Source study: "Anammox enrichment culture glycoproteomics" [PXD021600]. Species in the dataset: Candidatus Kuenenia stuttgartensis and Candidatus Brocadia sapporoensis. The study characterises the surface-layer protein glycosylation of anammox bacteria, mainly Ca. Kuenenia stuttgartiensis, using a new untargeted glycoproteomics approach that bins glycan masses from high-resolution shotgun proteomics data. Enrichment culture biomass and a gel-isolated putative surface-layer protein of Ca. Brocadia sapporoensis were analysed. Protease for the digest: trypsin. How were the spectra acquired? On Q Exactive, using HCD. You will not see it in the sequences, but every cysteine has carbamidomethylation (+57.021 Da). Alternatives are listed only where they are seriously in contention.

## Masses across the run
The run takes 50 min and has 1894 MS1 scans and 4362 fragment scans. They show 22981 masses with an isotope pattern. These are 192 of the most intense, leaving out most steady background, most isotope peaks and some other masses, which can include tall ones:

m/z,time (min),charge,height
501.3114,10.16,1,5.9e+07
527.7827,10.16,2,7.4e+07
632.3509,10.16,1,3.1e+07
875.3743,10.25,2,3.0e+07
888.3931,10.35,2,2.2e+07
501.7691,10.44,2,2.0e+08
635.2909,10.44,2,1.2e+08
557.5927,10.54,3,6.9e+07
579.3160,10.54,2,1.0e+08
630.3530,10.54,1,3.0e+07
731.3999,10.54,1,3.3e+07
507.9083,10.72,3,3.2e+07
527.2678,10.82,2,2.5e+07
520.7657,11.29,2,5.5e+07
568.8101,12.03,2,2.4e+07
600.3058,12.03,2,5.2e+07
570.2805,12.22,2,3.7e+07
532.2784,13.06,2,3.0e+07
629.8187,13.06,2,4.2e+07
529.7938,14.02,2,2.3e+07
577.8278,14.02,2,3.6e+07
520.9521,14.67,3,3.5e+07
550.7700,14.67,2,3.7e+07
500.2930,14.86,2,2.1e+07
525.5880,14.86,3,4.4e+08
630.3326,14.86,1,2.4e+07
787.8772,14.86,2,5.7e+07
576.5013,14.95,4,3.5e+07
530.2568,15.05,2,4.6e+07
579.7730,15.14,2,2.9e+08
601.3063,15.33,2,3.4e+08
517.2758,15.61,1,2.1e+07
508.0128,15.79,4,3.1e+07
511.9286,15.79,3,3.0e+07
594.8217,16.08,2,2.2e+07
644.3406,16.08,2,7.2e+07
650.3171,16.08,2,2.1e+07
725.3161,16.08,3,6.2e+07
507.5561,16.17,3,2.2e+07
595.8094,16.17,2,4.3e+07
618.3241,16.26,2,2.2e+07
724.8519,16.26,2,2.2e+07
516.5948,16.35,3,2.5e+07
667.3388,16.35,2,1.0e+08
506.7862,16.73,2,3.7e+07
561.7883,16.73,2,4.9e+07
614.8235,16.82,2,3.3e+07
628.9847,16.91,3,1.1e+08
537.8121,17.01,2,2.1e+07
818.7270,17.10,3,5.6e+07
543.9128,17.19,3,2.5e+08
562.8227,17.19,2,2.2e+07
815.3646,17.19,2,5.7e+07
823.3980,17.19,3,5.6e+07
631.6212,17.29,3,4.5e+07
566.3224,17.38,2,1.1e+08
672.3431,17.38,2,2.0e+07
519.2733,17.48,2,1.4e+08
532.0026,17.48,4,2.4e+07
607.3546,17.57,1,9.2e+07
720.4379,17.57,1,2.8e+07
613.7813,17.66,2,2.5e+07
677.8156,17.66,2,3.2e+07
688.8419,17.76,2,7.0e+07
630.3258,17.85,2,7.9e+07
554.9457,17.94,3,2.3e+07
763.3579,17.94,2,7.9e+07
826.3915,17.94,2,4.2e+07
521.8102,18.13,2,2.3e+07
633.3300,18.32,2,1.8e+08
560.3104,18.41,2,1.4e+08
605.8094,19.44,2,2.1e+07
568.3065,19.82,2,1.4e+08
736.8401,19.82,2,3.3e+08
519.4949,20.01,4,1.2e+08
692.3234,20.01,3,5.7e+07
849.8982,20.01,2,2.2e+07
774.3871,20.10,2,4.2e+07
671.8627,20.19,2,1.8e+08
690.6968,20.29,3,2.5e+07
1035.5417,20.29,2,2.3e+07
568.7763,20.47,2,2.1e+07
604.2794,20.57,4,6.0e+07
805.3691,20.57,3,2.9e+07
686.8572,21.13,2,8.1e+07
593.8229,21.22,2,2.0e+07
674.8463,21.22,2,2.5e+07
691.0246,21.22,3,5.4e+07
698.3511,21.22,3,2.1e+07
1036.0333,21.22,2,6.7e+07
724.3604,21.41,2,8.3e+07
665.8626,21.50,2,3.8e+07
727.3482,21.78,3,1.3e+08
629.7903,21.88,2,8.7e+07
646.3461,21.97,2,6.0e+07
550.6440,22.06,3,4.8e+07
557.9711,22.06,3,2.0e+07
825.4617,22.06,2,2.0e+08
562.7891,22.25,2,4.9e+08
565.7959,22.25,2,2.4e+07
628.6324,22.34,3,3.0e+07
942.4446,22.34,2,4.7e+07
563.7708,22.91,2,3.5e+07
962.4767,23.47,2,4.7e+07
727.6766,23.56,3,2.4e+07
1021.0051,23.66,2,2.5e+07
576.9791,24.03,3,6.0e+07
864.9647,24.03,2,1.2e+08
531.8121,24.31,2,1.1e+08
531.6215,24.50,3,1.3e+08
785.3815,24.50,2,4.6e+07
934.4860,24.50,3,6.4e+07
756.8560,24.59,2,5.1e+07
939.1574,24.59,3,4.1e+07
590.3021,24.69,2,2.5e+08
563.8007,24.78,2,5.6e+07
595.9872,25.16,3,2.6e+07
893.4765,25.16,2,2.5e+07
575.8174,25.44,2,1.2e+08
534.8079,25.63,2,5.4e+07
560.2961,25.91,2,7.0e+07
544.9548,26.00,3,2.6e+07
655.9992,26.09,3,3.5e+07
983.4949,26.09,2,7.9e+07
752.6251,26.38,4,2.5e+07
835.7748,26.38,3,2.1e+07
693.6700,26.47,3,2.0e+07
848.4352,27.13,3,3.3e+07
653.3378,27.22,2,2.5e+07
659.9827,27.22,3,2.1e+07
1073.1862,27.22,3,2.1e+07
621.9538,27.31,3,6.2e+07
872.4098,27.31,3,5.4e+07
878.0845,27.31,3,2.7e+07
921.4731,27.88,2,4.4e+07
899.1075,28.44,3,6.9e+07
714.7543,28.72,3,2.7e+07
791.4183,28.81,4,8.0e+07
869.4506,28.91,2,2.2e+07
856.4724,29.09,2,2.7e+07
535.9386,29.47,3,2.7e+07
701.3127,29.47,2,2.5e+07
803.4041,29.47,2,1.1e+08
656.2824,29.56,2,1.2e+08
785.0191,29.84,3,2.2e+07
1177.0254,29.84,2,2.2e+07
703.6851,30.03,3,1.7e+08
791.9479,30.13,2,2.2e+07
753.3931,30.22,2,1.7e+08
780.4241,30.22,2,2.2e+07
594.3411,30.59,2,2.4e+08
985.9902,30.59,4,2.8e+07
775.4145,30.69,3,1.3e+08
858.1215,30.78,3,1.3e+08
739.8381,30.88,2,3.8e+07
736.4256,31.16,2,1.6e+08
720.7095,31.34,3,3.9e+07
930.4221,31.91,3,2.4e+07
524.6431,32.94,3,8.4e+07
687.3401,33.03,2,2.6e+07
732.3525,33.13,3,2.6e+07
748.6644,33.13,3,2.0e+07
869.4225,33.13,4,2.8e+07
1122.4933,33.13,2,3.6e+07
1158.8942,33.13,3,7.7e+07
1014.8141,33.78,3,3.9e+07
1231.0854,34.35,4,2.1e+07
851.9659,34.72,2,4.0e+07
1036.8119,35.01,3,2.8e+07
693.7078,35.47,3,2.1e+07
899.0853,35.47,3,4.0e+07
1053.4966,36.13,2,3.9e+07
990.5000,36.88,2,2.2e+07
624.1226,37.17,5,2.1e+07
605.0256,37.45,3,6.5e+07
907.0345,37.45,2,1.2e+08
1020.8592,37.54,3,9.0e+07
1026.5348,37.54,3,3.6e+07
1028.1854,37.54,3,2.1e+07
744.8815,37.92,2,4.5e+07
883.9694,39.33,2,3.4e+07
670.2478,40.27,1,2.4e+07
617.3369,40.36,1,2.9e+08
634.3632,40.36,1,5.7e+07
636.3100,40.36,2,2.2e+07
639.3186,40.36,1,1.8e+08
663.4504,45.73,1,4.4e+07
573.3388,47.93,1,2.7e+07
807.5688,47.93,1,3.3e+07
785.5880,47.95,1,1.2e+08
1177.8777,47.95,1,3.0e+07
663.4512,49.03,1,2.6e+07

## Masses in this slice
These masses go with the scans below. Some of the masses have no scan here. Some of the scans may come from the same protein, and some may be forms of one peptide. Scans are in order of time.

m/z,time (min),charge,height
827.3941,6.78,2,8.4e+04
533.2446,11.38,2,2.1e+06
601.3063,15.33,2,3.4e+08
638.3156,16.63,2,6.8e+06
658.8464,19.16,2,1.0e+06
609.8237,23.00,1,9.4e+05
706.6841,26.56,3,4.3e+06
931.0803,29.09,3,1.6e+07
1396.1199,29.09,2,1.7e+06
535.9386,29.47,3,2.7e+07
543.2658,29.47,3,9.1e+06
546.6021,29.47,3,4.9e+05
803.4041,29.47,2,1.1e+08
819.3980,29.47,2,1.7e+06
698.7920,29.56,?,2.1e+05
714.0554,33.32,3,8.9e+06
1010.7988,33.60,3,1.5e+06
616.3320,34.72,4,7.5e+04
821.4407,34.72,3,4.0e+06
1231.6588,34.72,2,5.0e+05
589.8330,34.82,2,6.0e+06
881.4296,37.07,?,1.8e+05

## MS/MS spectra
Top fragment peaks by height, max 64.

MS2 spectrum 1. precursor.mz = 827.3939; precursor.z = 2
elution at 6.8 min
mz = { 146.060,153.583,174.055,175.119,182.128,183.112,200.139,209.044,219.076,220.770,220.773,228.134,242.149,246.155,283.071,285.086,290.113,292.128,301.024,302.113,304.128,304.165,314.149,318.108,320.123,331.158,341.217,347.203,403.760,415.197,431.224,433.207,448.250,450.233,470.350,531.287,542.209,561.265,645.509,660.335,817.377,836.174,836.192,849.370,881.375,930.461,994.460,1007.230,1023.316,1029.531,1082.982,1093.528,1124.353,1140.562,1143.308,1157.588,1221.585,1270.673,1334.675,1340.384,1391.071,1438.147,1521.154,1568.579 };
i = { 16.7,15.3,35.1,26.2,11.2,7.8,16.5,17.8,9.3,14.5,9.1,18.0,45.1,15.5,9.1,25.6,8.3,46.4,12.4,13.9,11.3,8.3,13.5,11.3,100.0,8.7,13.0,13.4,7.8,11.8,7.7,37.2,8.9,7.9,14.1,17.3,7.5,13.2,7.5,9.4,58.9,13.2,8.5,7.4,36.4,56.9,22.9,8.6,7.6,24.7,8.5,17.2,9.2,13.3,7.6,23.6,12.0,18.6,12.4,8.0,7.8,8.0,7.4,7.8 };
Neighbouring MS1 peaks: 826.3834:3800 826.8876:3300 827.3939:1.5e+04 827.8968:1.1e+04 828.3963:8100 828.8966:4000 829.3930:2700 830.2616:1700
Assignments: 175.119: y(1), 246.155: y(2), 292.128: a(2), 302.113: b(2)-H2O, 320.123: b(2), 341.217: int(IQV), 347.203: y(3), 415.197: b(3)-H2O, 431.224: y(4)-NH3, 433.207: b(3), 448.250: y(4), 531.287: y(5)-CH4SO, 561.265: b(4), 660.335: b(5), 817.377: y(8)-CH4SO, 881.375: y(8), 930.461: y(9)-CH4SO, 994.460: y(9), 1029.531: y(10)-CH4SO, 1093.528: y(10), 1157.588: y(11)-CH4SO, 1221.585: y(11), 1270.673: y(12)-CH4SO, 1334.675: y(12)
ID: TW[+31.9898]IQVIGNDM[+15.9949]TTAR
Confidence: 90%

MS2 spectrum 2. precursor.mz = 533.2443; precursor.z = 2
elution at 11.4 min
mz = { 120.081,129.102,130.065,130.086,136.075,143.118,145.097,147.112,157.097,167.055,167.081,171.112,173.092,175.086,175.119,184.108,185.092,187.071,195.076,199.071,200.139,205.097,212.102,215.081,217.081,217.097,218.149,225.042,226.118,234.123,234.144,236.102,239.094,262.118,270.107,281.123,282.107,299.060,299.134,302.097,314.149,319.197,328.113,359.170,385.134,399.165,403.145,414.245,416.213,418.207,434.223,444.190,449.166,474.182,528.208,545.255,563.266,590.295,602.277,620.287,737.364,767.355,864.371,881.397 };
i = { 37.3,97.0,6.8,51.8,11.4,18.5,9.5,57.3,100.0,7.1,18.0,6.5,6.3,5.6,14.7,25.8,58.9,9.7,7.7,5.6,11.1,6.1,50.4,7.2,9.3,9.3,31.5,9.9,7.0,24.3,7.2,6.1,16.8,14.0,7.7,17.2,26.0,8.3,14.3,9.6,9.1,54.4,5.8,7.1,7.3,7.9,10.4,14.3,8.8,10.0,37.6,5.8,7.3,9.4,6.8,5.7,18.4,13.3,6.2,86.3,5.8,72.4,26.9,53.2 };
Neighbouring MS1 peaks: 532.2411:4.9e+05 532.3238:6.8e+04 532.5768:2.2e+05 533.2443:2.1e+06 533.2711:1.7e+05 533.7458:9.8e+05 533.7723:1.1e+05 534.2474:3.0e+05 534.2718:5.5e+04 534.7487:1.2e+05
Assignments: 120.081: F immonium, 129.102: y(1)-H2O, 130.086: y(1)-NH3, 145.097: int(TA-CO), 147.112: y(1), 157.097: a(2), 167.081: b(2)-H2O, 173.092: int(TA), 184.108: int(PN-CO), 185.092: b(2), 187.071: int(GE), 199.071: int(DT-H2O), 200.139: y(2)-H2O, 205.097: int(FG), 212.102: int(PN), 217.081: int(DT), 218.149: y(2), 234.123: int(NF-CO), 262.118: int(NF), 281.123: b(3)-H2O, 282.107: b(3)-NH3, 299.134: b(3), 302.097: int(GED), 319.197: y(3), 359.170: int(PNF), 403.145: int(GEDT), 416.213: y(4)-H2O, 434.223: y(4), 449.166: int(FGED), 545.255: y(5)-H2O, 563.266: y(5), 602.277: y(6)-H2O, 620.287: y(6), 767.355: y(7), 864.371: y(8)-NH3, 881.397: y(8)
ID: SPNFGEDTAK
Confidence: 99%

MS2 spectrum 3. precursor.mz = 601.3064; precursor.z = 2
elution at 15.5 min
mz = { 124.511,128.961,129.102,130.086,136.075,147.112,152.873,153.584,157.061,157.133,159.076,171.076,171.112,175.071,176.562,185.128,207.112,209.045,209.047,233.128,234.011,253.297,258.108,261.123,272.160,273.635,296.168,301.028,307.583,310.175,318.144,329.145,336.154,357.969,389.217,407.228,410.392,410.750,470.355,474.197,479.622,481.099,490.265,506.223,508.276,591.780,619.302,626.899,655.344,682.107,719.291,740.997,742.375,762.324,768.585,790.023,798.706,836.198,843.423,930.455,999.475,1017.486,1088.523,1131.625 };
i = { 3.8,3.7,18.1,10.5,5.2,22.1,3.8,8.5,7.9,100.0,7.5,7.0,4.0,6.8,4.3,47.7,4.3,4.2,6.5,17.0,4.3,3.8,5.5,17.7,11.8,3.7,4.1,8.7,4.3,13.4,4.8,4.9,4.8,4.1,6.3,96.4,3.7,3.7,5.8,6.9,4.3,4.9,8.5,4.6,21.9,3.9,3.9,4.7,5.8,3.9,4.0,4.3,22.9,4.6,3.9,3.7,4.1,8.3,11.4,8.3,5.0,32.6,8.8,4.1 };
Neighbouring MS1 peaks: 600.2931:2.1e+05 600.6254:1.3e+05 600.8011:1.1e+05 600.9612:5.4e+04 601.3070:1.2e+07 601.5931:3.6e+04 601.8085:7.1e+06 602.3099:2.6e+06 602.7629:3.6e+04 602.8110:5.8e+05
Assignments: 129.102: y(1)-H2O, 130.086: y(1)-NH3, 136.075: Y immonium, 147.112: y(1), 157.061: int(SS-H2O), 157.133: a(2), 159.076: int(AS), 175.071: int(SS), 185.128: b(2), 233.128: int(PY-CO), 261.123: int(PY), 272.160: b(3), 310.175: y(2), 318.144: int(TSF-H2O), 336.154: int(TSF), 389.217: y(3)-H2O, 407.228: y(3), 490.265: y(4)-H2O, 508.276: y(4), 655.344: y(5), 742.375: y(6), 843.423: y(7), 930.455: y(8), 999.475: y(9)-H2O, 1017.486: y(9), 1088.523: y(10)
ID: LASSTSFTPYK
Confidence: 99%

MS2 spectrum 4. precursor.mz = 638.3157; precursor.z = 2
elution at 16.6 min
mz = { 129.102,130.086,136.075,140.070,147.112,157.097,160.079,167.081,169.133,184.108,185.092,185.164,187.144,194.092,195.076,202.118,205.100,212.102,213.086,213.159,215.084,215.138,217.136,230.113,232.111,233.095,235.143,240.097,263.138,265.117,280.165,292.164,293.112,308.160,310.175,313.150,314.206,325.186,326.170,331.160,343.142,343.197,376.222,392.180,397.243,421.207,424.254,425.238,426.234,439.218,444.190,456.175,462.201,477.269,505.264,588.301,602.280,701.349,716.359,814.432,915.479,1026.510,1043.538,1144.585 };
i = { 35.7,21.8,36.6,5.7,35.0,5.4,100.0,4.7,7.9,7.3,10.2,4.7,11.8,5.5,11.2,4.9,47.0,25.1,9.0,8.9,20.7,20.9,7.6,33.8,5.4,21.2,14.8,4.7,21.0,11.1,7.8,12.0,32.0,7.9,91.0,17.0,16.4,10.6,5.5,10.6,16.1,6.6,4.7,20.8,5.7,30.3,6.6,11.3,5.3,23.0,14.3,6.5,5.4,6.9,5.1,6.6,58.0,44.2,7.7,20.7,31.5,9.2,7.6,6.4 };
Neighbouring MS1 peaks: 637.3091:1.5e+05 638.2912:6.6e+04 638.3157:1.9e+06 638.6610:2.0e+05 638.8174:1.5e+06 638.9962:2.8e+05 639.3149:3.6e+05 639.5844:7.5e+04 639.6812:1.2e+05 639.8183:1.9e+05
Assignments: 129.102: y(1)-H2O, 130.086: y(1)-NH3, 136.075: Y immonium, 147.112: y(1), 185.164: int(IV-CO), 187.144: int(TI-CO), 202.118: int(TQ-CO), 205.100: a(2), 212.102: int(TQ-H2O), 213.159: int(IV), 215.084: b(2)-H2O, 215.138: int(TI), 230.113: int(TQ), 233.095: b(2), 235.143: int(VY-CO), 263.138: int(VY), 265.117: int(YE-CO), 292.164: y(2)-H2O, 293.112: int(YE), 310.175: y(2), 313.150: int(TQT-H2O), 314.206: int(TIV), 325.186: int(QTI-H2O), 331.160: int(TQT), 343.142: b(3)-H2O, 343.197: int(QTI), 376.222: int(IVY), 392.180: int(VYE), 421.207: y(3)-H2O, 439.218: y(3), 444.190: b(4)-H2O, 456.175: int(YEY), 462.201: b(4), 477.269: int(TIVY), 505.264: int(IVYE), 602.280: y(4), 701.349: y(5), 814.432: y(6), 915.479: y(7), 1026.510: y(8)-NH3, 1043.538: y(8), 1144.585: y(9)
ID: MTQTIVYEYK
Confidence: 99%

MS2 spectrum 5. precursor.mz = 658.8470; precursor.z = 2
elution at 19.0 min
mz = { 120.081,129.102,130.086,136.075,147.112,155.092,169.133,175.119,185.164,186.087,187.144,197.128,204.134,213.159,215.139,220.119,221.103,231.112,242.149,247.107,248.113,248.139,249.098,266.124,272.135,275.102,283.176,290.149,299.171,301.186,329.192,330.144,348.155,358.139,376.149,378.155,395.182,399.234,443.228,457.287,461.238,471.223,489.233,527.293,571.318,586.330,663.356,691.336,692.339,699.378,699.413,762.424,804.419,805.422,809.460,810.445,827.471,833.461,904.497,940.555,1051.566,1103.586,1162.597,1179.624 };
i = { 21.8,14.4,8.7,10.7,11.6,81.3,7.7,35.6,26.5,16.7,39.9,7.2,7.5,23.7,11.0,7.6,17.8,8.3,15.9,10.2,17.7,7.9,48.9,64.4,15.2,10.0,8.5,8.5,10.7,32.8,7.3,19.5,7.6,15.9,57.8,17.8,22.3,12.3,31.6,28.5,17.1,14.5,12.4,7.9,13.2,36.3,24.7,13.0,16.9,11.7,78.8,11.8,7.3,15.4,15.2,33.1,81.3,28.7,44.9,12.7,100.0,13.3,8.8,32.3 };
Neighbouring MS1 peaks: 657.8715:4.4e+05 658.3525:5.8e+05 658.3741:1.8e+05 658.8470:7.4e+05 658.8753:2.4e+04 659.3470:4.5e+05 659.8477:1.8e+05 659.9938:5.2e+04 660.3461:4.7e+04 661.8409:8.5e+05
Assignments: 120.081: F immonium, 175.119: y(1), 242.149: int(AAV), 248.113: b(2)-H2O, 249.098: b(2)-NH3, 266.124: b(2), 272.135: y(2)-NH3, 290.149: int(FAA), 395.182: b(3)-H2O, 663.356: y(5), 762.424: y(6), 833.461: y(7), 904.497: y(8), 1051.566: y(9), 1162.597: y(10)-NH3, 1179.624: y(10)
ID: HQFAAVFNINR
Confidence: 99%

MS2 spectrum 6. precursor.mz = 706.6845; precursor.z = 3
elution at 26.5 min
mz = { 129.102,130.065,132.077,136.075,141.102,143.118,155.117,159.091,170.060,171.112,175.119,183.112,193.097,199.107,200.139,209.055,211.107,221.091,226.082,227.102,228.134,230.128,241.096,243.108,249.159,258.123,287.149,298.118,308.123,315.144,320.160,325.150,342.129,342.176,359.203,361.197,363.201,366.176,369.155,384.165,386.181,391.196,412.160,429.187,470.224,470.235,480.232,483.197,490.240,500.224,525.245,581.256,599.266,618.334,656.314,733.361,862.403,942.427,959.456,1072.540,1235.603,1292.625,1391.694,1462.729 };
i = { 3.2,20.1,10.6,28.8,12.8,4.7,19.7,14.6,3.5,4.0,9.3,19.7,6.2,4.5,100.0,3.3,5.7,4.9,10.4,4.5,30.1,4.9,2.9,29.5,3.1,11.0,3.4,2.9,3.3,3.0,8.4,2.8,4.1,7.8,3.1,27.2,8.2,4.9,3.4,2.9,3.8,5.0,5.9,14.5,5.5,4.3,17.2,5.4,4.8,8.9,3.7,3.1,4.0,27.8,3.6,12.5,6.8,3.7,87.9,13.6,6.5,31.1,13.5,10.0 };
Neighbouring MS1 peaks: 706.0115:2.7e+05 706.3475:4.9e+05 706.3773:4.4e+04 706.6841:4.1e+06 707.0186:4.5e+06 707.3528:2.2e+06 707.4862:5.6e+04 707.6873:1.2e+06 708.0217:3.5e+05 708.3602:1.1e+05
Assignments: 136.075: Y immonium, 143.118: int(AV-CO), 159.091: W immonium, 171.112: int(AV), 175.119: y(1), 193.097: int(GY-CO), 199.107: int(PE-CO), 200.139: a(2), 211.107: b(2)-NH3, 221.091: int(GY), 227.102: int(PE), 228.134: b(2), 230.128: int(WA-CO), 243.108: int(NQ), 258.123: int(WA), 287.149: int(QW-CO), 315.144: int(QW), 320.160: int(VGY), 325.150: b(3)-NH3, 342.129: int(PED), 342.176: b(3), 361.197: y(2), 386.181: int(QWA), 391.196: int(AVGY), 429.187: int(NQW), 470.224: int(PEDK), 470.235: b(4), 480.232: y(7)++, 490.240: y(3), 500.224: int(NQWA), 599.266: int(PEDKE), 618.334: y(4), 656.314: b(5), 733.361: y(5), 862.403: y(6), 942.427: y(7)-NH3, 959.456: y(7), 1072.540: y(8), 1235.603: y(9), 1292.625: y(10), 1391.694: y(11), 1462.729: y(12)
ID: NINQWAVGYIPEDKEWR
Confidence: 99%

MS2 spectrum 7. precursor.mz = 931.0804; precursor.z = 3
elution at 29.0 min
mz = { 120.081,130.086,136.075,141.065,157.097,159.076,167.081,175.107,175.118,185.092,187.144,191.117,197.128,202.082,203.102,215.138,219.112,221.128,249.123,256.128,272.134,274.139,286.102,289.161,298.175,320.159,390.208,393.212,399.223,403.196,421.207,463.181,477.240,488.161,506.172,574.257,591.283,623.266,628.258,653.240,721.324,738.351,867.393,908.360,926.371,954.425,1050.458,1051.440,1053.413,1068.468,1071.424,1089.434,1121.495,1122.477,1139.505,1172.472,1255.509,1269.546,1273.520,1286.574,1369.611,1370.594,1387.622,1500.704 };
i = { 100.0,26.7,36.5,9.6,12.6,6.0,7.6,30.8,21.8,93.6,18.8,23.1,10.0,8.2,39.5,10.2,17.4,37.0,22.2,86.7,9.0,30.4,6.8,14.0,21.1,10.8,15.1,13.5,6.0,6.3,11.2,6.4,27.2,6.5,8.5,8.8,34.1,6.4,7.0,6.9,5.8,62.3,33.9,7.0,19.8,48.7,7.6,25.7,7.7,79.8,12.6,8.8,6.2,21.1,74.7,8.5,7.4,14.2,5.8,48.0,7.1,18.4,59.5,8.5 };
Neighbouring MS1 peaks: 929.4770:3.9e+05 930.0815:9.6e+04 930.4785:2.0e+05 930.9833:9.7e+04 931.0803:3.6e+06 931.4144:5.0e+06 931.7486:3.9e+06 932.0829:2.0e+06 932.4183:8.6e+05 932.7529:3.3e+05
Assignments: 120.081: F immonium, 136.075: Y immonium, 175.107: a(2), 175.118: y(1), 185.092: b(2)-H2O, 187.144: int(TI-CO), 191.117: int(AF-CO), 197.128: int(TI-H2O), 202.082: int(NS), 203.102: b(2), 215.138: int(TI), 219.112: int(AF), 221.128: int(TF-CO), 249.123: int(TF), 256.128: b(3)-H2O, 272.134: y(2)-NH3, 274.139: b(3), 289.161: y(2), 320.159: int(TAF), 390.208: y(3), 393.212: a(4), 403.196: b(4)-H2O, 421.207: b(4), 477.240: y(4), 574.257: y(5)-NH3, 591.283: y(5), 623.266: b(6), 721.324: y(6)-NH3, 738.351: y(6), 867.393: y(7), 908.360: b(9)-H2O, 926.371: b(9), 954.425: y(8), 1050.458: y(9)-H2O, 1051.440: y(9)-NH3, 1068.468: y(9), 1071.424: b(10)-H2O, 1089.434: b(10), 1121.495: y(10)-H2O, 1122.477: y(10)-NH3, 1139.505: y(10), 1172.472: b(11)-H2O, 1269.546: y(11)-NH3, 1273.520: b(12)-H2O, 1286.574: y(11), 1369.611: y(12)-H2O, 1370.594: y(12)-NH3, 1387.622: y(12), 1500.704: y(13)
ID: TTAFSDSTDYTTITFANSEFNSTNR
Confidence: 99%

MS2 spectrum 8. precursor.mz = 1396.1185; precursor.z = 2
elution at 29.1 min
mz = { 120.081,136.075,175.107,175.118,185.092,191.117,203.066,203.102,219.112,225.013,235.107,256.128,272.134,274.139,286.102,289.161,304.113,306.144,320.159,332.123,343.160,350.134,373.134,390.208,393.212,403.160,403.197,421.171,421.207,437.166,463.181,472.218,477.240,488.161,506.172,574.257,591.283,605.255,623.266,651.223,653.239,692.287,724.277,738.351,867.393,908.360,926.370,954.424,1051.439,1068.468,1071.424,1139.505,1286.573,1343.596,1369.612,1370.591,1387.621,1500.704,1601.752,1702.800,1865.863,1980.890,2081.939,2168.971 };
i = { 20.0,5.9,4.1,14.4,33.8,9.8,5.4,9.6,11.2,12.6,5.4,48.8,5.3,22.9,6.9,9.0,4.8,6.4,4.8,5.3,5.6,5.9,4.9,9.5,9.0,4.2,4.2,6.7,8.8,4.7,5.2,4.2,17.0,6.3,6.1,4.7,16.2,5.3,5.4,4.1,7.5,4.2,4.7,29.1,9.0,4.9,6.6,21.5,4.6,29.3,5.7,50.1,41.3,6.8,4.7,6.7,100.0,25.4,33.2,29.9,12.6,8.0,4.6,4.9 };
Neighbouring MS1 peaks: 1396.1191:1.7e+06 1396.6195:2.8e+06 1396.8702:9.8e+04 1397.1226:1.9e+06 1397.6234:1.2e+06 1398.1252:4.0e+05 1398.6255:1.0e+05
The same neutral mass as scan 7, in a different charge state and at about the same time. Shared peaks include that scan's y(6), y(7), y(8), y(9), y(10), y(11), y(12) and y(13).
Assignments: 120.081: F immonium, 136.075: Y immonium, 175.107: a(2), 175.118: y(1), 185.092: b(2)-H2O, 191.117: int(AF-CO), 203.066: int(SD), 203.102: b(2), 219.112: int(AF), 235.107: int(FS), 256.128: b(3)-H2O, 272.134: y(2)-NH3, 274.139: b(3), 286.102: int(DST-H2O), 289.161: y(2), 304.113: int(DST), 306.144: int(AFS), 320.159: int(TAF), 332.123: int(FSD-H2O), 350.134: int(FSD), 390.208: y(3), 393.212: a(4), 403.197: b(4)-H2O, 421.171: int(AFSD), 421.207: b(4), 437.166: int(FSDS), 477.240: y(4), 574.257: y(5)-NH3, 591.283: y(5), 605.255: b(6)-H2O, 623.266: b(6), 692.287: b(7)-H2O, 738.351: y(6), 867.393: y(7), 908.360: b(9)-H2O, 926.370: b(9), 954.424: y(8), 1051.439: y(9)-NH3, 1068.468: y(9), 1071.424: b(10)-H2O, 1139.505: y(10), 1286.573: y(11), 1369.612: y(12)-H2O, 1370.591: y(12)-NH3, 1387.621: y(12), 1500.704: y(13), 1601.752: y(14), 1702.800: y(15), 1865.863: y(16), 1980.890: y(17), 2081.939: y(18), 2168.971: y(19)
ID: TTAFSDSTDYTTITFANSEFNSTNR
Confidence: 99%

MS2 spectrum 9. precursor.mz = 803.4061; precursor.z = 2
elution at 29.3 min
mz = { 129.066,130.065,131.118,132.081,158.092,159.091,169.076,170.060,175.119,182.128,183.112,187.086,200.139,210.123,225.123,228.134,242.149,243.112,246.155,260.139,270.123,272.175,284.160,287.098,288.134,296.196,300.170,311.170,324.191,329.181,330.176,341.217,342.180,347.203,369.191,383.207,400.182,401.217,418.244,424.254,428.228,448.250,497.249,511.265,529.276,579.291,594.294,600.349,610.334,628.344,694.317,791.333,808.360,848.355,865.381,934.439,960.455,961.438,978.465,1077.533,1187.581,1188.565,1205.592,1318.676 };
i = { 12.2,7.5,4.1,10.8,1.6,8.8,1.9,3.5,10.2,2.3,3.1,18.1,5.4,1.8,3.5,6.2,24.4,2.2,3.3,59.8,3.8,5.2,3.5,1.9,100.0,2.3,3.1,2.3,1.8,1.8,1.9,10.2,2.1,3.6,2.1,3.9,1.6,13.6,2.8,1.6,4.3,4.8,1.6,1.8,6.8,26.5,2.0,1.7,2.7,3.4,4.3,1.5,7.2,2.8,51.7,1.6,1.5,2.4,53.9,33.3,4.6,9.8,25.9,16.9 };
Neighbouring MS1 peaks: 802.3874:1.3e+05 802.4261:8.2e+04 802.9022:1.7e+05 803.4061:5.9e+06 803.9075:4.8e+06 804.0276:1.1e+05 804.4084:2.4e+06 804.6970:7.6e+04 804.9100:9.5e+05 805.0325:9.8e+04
Relative to scan 1, this peptide measures about 47.98 Da lighter. Recurring here: scan 1's y(1), y(2), y(3) and y(4).
Assignments: 158.092: y(1)-NH3, 159.091: W immonium, 175.119: y(1), 200.139: int(QV-CO), 228.134: int(QV), 242.149: int(IQ), 246.155: y(2), 260.139: a(2), 270.123: b(2)-H2O, 272.175: int(WI-CO), 287.098: int(GND), 288.134: b(2), 300.170: int(WI), 330.176: y(3)-NH3, 341.217: int(IQV), 347.203: y(3), 383.207: b(3)-H2O, 400.182: int(IGND), 401.217: b(3), 428.228: int(WIQ), 448.250: y(4), 511.265: b(4)-H2O, 529.276: b(4), 579.291: y(5), 594.294: y(11)-H2O++, 600.349: a(5), 610.334: b(5)-H2O, 628.344: b(5), 694.317: y(6), 791.333: y(7)-NH3, 808.360: y(7), 848.355: y(8)-NH3, 865.381: y(8), 960.455: y(9)-H2O, 961.438: y(9)-NH3, 978.465: y(9), 1077.533: y(10), 1187.581: y(11)-H2O, 1188.565: y(11)-NH3, 1205.592: y(11), 1318.676: y(12)
ID: TWIQVIGNDMTTAR
Confidence: 99%

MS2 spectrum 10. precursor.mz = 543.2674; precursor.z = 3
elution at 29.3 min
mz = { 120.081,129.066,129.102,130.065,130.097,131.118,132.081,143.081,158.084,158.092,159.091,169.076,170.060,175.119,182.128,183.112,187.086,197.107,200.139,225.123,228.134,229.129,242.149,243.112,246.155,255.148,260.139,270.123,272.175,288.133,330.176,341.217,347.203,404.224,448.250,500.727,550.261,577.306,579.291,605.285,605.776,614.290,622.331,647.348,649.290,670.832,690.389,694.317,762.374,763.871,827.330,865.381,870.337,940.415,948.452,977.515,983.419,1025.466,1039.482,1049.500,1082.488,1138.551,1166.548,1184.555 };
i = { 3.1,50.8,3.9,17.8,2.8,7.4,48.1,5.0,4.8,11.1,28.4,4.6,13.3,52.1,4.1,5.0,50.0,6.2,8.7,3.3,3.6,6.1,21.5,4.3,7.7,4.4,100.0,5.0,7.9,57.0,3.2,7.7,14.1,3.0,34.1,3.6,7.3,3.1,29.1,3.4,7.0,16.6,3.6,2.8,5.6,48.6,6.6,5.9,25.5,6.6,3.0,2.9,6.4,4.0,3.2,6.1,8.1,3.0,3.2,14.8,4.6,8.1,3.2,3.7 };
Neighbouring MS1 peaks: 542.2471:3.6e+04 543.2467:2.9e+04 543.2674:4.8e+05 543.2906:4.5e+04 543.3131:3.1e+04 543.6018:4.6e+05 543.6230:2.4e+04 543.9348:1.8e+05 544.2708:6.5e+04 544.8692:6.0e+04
Assignments: no assignments
ID: no confident match

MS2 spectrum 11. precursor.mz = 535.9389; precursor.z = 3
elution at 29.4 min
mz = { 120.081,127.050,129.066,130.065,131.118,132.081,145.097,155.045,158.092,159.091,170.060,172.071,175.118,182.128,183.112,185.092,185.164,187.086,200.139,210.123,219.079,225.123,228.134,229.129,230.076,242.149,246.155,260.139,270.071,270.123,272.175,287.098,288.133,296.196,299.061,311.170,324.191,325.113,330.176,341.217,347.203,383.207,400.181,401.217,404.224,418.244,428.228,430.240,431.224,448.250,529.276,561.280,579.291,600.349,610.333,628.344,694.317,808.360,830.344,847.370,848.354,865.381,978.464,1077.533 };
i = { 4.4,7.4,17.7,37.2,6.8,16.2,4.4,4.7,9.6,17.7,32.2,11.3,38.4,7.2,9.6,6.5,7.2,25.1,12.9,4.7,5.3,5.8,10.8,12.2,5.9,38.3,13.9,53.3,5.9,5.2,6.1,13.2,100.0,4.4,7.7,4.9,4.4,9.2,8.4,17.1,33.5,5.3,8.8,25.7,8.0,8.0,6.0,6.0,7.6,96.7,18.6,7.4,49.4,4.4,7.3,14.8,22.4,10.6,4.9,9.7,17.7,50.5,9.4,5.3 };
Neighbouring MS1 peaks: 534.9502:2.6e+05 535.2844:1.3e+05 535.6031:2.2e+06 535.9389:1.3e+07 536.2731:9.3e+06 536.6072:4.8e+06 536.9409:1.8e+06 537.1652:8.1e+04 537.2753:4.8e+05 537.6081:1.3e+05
Same neutral mass as scan 9, in a different charge state and at about the same time. Shared peaks include that scan's y(3), y(4), y(5), y(6), y(7), y(8), y(9) and y(10).
Assignments: 158.092: y(1)-NH3, 159.091: W immonium, 172.071: int(GN), 175.118: y(1), 200.139: int(QV-CO), 228.134: int(QV), 229.129: y(2)-NH3, 230.076: int(ND), 242.149: int(IQ), 246.155: y(2), 260.139: a(2), 270.123: b(2)-H2O, 287.098: int(GND), 288.133: b(2), 330.176: y(3)-NH3, 341.217: int(IQV), 347.203: y(3), 383.207: b(3)-H2O, 400.181: int(IGND), 401.217: b(3), 428.228: int(WIQ), 430.240: y(4)-H2O, 431.224: y(4)-NH3, 448.250: y(4), 529.276: b(4), 561.280: y(5)-H2O, 579.291: y(5), 600.349: a(5), 610.333: b(5)-H2O, 628.344: b(5), 694.317: y(6), 808.360: y(7), 847.370: y(8)-H2O, 848.354: y(8)-NH3, 865.381: y(8), 978.464: y(9), 1077.533: y(10)
ID: TWIQVIGNDMTTAR
Confidence: 99%

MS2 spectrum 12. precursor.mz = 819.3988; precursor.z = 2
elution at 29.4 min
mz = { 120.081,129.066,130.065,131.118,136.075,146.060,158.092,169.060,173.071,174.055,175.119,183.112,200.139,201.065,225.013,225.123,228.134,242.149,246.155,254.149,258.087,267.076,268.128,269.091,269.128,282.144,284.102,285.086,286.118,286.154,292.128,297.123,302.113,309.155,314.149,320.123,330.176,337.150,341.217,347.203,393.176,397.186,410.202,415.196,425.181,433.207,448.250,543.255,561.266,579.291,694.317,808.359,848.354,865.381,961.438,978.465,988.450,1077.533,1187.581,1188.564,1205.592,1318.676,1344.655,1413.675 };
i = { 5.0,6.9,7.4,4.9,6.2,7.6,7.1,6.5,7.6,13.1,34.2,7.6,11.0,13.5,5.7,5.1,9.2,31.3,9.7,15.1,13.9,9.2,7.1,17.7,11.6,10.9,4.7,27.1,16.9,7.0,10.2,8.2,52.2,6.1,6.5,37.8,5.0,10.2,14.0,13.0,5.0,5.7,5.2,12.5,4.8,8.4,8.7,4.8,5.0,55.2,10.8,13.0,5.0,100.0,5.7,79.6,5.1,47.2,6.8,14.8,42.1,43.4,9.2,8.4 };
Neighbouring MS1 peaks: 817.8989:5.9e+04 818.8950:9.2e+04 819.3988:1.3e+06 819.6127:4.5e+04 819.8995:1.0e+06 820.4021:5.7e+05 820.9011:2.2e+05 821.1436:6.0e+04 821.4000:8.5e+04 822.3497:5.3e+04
Against scan 1, this peptide measures about 15.99 Da lighter. The peaks in common include that scan's b(2), b(3), b(4), y(1), y(2), y(3) and y(4). Shifted by that mass: that scan's y(8) to 865.381, y(9) to 978.465, y(10) to 1077.533, y(11) to 1205.592, y(12) to 1318.676.
Assignments: 158.092: y(1)-NH3, 175.119: y(1), 200.139: int(QV-CO), 228.134: int(QV), 242.149: int(IQ), 246.155: y(2), 292.128: a(2), 302.113: b(2)-H2O, 320.123: b(2), 330.176: y(3)-NH3, 341.217: int(IQV), 347.203: y(3), 415.196: b(3)-H2O, 433.207: b(3), 448.250: y(4), 543.255: b(4)-H2O, 561.266: b(4), 579.291: y(5), 694.317: y(6), 808.359: y(7), 848.354: y(8)-NH3, 865.381: y(8), 961.438: y(9)-NH3, 978.465: y(9), 1077.533: y(10), 1187.581: y(11)-H2O, 1188.564: y(11)-NH3, 1205.592: y(11), 1318.676: y(12)
ID: TW[+31.9898]IQVIGNDMTTAR
Confidence: 90%

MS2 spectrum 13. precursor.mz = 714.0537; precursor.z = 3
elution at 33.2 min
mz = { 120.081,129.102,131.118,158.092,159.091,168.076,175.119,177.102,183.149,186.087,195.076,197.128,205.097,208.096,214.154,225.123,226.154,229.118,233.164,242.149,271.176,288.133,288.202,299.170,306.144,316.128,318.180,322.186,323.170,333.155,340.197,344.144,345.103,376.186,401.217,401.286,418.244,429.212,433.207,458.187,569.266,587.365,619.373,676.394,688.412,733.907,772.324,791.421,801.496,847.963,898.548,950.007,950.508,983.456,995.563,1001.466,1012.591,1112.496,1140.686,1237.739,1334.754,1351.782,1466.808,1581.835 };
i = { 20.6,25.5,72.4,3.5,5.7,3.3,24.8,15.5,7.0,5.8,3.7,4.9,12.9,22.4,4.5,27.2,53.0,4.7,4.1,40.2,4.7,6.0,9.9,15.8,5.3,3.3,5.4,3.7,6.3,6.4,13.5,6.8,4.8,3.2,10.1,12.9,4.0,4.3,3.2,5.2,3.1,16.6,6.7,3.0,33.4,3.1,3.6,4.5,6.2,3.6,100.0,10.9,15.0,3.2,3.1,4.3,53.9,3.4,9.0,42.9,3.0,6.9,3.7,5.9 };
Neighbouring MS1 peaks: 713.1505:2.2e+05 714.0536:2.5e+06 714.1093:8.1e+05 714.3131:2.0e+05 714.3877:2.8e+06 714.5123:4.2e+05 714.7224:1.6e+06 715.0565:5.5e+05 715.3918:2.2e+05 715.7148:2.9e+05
Assignments: 120.081: F immonium, 158.092: y(1)-NH3, 159.091: W immonium, 175.119: y(1), 177.102: int(GF-CO), 186.087: int(QG), 205.097: int(GF), 214.154: a(2), 225.123: b(2)-NH3, 226.154: int(PK), 229.118: int(LD), 242.149: b(2), 271.176: a(3), 288.133: int(TW), 288.202: y(2), 299.170: b(3), 318.180: int(GFL), 333.155: int(QGF), 340.197: int(NPK), 344.144: int(LDD), 345.103: int(DDN), 376.186: int(FLD), 401.217: int(ITW), 401.286: y(3), 429.212: b(4)-NH3, 433.207: int(GFLD), 458.187: int(LDDN), 587.365: y(4), 619.373: y(10)++, 676.394: y(11)++, 688.412: y(5), 733.907: y(12)++, 791.421: y(13)++, 801.496: y(6), 847.963: y(14)++, 898.548: y(7), 950.007: y(16)++, 950.508: y(16)++ iso1, 995.563: y(8)-NH3, 1012.591: y(8), 1140.686: y(9), 1237.739: y(10), 1334.754: y(11)-NH3, 1351.782: y(11), 1466.808: y(12), 1581.835: y(13)
ID: LQGFLDDNPKNPITWLIR
Confidence: 99%

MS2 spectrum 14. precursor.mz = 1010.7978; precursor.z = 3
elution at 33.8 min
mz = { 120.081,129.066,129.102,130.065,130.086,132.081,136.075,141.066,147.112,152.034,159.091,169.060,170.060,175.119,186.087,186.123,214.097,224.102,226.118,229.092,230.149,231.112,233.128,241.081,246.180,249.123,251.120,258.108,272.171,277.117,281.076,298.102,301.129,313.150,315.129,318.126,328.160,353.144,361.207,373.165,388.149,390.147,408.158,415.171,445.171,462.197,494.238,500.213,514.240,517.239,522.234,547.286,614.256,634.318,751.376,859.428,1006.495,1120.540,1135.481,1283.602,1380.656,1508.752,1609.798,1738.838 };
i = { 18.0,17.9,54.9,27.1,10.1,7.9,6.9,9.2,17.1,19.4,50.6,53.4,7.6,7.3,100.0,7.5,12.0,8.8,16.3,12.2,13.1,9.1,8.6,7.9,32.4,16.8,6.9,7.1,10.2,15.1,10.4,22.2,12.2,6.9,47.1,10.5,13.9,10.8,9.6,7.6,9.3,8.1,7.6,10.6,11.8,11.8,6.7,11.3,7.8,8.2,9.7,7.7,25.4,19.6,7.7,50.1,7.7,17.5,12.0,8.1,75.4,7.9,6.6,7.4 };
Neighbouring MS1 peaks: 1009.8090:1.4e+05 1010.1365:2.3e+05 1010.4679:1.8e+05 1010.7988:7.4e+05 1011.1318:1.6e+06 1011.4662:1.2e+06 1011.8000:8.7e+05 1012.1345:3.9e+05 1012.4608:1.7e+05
Assignments: 120.081: F immonium, 129.102: y(1)-H2O, 130.086: y(1)-NH3, 136.075: Y immonium, 147.112: y(1), 159.091: W immonium, 169.060: b(2)-NH3, 186.087: b(2), 226.118: int(PQ), 229.092: int(NN), 230.149: int(TK), 246.180: y(2), 249.123: int(EF-CO), 258.108: int(QE), 277.117: int(EF), 298.102: b(3)-NH3, 301.129: int(WN), 313.150: int(PQS), 315.129: b(3), 318.126: int(MW), 328.160: int(NNV), 361.207: y(3), 373.165: int(WW), 390.147: int(EFM-H2O), 408.158: int(EFM), 415.171: int(WNN), 445.171: b(4)-NH3, 462.197: b(4), 514.240: int(WNNV), 522.234: int(PYGGF), 547.286: y(4), 614.256: int(PQSWD), 634.318: y(5), 859.428: y(7), 1006.495: y(8), 1120.540: y(10), 1283.602: y(11), 1380.656: y(12), 1508.752: y(13), 1609.798: y(14), 1738.838: y(15)
ID: GQEFMWWNNVETKPYGGFPQSWDVK
Confidence: 99%

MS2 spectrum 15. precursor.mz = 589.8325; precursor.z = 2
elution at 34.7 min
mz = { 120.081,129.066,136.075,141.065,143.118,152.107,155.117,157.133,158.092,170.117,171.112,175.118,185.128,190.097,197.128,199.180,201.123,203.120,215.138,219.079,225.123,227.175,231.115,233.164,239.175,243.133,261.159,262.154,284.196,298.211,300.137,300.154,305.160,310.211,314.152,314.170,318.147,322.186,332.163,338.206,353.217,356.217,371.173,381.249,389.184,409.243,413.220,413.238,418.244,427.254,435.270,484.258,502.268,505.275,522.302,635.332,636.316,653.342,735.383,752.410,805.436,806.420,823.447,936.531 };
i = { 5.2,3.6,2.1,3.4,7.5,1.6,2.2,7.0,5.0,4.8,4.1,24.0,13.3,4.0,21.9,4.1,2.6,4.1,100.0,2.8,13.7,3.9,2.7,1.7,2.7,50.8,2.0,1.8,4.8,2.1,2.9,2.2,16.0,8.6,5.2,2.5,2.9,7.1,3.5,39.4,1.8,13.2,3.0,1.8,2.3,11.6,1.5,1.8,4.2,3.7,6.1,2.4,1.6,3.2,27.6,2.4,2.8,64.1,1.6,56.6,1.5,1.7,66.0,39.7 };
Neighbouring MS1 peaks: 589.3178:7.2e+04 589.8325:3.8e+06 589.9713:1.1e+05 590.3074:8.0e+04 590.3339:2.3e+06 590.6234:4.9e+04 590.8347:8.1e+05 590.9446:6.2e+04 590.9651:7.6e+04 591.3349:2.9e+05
Assignments: 120.081: F immonium, 143.118: int(AV-CO), 157.133: int(LA-CO), 158.092: y(1)-NH3, 171.112: int(AV), 175.118: y(1), 185.128: int(LA), 199.180: int(LL-CO), 201.123: int(SL), 203.120: int(VM-CO), 215.138: a(2), 219.079: int(MS), 225.123: b(2)-H2O, 227.175: int(LL), 231.115: int(VM), 233.164: int(LF-CO), 243.133: b(2), 261.159: int(LF), 284.196: int(LAV), 298.211: int(LLA), 300.137: int(VMS-H2O), 305.160: y(2)-NH3, 314.152: int(MSL-H2O), 318.147: int(VMS), 322.186: y(2), 332.163: int(MSL), 338.206: b(3)-H2O, 356.217: b(3), 389.184: int(AVMS), 409.243: b(4)-H2O, 418.244: y(3)-NH3, 427.254: b(4), 435.270: y(3), 505.275: y(4)-NH3, 522.302: y(4), 635.332: y(5)-H2O, 636.316: y(5)-NH3, 653.342: y(5), 735.383: y(6)-NH3, 752.410: y(6), 805.436: y(7)-H2O, 806.420: y(7)-NH3, 823.447: y(7), 936.531: y(8)
ID: ELLAVMSLFR
Confidence: 99%

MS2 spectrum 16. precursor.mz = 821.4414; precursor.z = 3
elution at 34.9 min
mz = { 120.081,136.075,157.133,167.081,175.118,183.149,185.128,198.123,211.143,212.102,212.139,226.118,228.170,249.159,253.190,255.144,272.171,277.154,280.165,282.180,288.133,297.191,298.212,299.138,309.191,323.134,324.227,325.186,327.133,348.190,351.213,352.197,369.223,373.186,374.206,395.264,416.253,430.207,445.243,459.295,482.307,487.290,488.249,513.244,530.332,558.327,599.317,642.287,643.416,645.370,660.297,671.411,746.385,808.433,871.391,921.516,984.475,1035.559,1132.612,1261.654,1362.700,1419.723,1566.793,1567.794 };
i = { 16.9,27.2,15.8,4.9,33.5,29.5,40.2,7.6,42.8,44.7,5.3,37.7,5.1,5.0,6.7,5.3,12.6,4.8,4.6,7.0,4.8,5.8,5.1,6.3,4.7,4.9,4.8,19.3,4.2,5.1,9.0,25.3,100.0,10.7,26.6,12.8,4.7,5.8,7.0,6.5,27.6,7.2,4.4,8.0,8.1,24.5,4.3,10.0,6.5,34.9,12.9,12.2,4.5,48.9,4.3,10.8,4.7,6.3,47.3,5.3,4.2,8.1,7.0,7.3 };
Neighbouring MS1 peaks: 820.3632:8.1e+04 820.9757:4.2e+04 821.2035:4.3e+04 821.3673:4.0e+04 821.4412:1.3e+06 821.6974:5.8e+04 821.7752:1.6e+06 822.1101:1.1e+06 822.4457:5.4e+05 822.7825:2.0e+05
Assignments: 120.081: F immonium, 136.075: Y immonium, 157.133: a(2), 175.118: y(1), 183.149: int(LP-CO), 185.128: b(2), 198.123: int(PQ-CO), 211.143: int(LP), 212.102: int(PN), 226.118: int(PQ), 249.159: int(LY-CO), 255.144: y(2)-NH3, 272.171: y(2), 277.154: int(LY), 282.180: int(ALP), 298.212: b(3), 299.138: int(YY-CO), 324.227: int(LPL), 325.186: int(PNI), 327.133: int(YY), 351.213: y(3)-H2O, 352.197: y(3)-NH3, 369.223: y(3), 373.186: int(PQF), 374.206: int(PLY), 395.264: b(4), 430.207: int(PQFG), 482.307: y(4), 487.290: int(LPLY), 488.249: int(PNIY), 599.317: int(PLYPQ), 643.416: a(6), 645.370: y(5), 660.297: int(PQFGTE), 671.411: b(6), 746.385: int(PLYPQF), 808.433: y(6), 921.516: y(7), 1035.559: y(8), 1132.612: y(9), 1261.654: y(10), 1362.700: y(11), 1419.723: y(12), 1566.793: y(13), 1567.794: y(13) iso1
ID: IALPLYPQFGTEPNIYYIPPR
Confidence: 99%

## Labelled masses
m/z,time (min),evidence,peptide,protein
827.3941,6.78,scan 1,TW[+31.9898]IQVIGNDM[+15.9949]TTAR,S-layer protein (A0A2C9CDZ7)
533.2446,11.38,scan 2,SPNFGEDTAK,narH
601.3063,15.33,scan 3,LASSTSFTPYK,S-layer protein (A0A2C9CDZ7)
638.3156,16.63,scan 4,MTQTIVYEYK,narH
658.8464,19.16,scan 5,HQFAAVFNINR,narH
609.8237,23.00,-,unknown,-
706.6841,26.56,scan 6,NINQWAVGYIPEDKEWR,narH
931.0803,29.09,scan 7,TTAFSDSTDYTTITFANSEFNSTNR,S-layer protein (A0A2C9CDZ7)
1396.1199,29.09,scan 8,TTAFSDSTDYTTITFANSEFNSTNR,S-layer protein (A0A2C9CDZ7)
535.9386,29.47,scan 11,TWIQVIGNDMTTAR,S-layer protein (A0A2C9CDZ7)
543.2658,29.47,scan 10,unknown,-
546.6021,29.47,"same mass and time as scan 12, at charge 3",TW[+31.9898]IQVIGNDMTTAR,S-layer protein (A0A2C9CDZ7)
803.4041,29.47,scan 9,TWIQVIGNDMTTAR,S-layer protein (A0A2C9CDZ7)
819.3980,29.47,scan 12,TW[+31.9898]IQVIGNDMTTAR,S-layer protein (A0A2C9CDZ7)
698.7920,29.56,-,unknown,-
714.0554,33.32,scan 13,LQGFLDDNPKNPITWLIR,narH
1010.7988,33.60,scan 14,GQEFMWWNNVETKPYGGFPQSWDVK,narH
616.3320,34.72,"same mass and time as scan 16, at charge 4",IALPLYPQFGTEPNIYYIPPR,narH
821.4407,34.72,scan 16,IALPLYPQFGTEPNIYYIPPR,narH
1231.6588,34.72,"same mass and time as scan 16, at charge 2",IALPLYPQFGTEPNIYYIPPR,narH
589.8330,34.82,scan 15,ELLAVMSLFR,narH
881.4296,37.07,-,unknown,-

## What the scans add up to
- Scans 1, 3, 7, 8, 9, 11 and 12: 3 peptides of S-layer protein (KSMBR1_1301, A0A2C9CDZ7, Kuenenia stuttgartiensis). These scans cover residues 729-753 and 790-814 of its 1591 residues.
- Scans 2, 4, 5, 6, 13, 14, 15 and 16: 8 peptides of Nitrite oxidoreductase subunit B (narH, Q1PZD5, Kuenenia stuttgartiensis). These scans cover residues 24-34, 54-78, 124-150, 268-285, 289-309 and 337-356 of its 410 residues.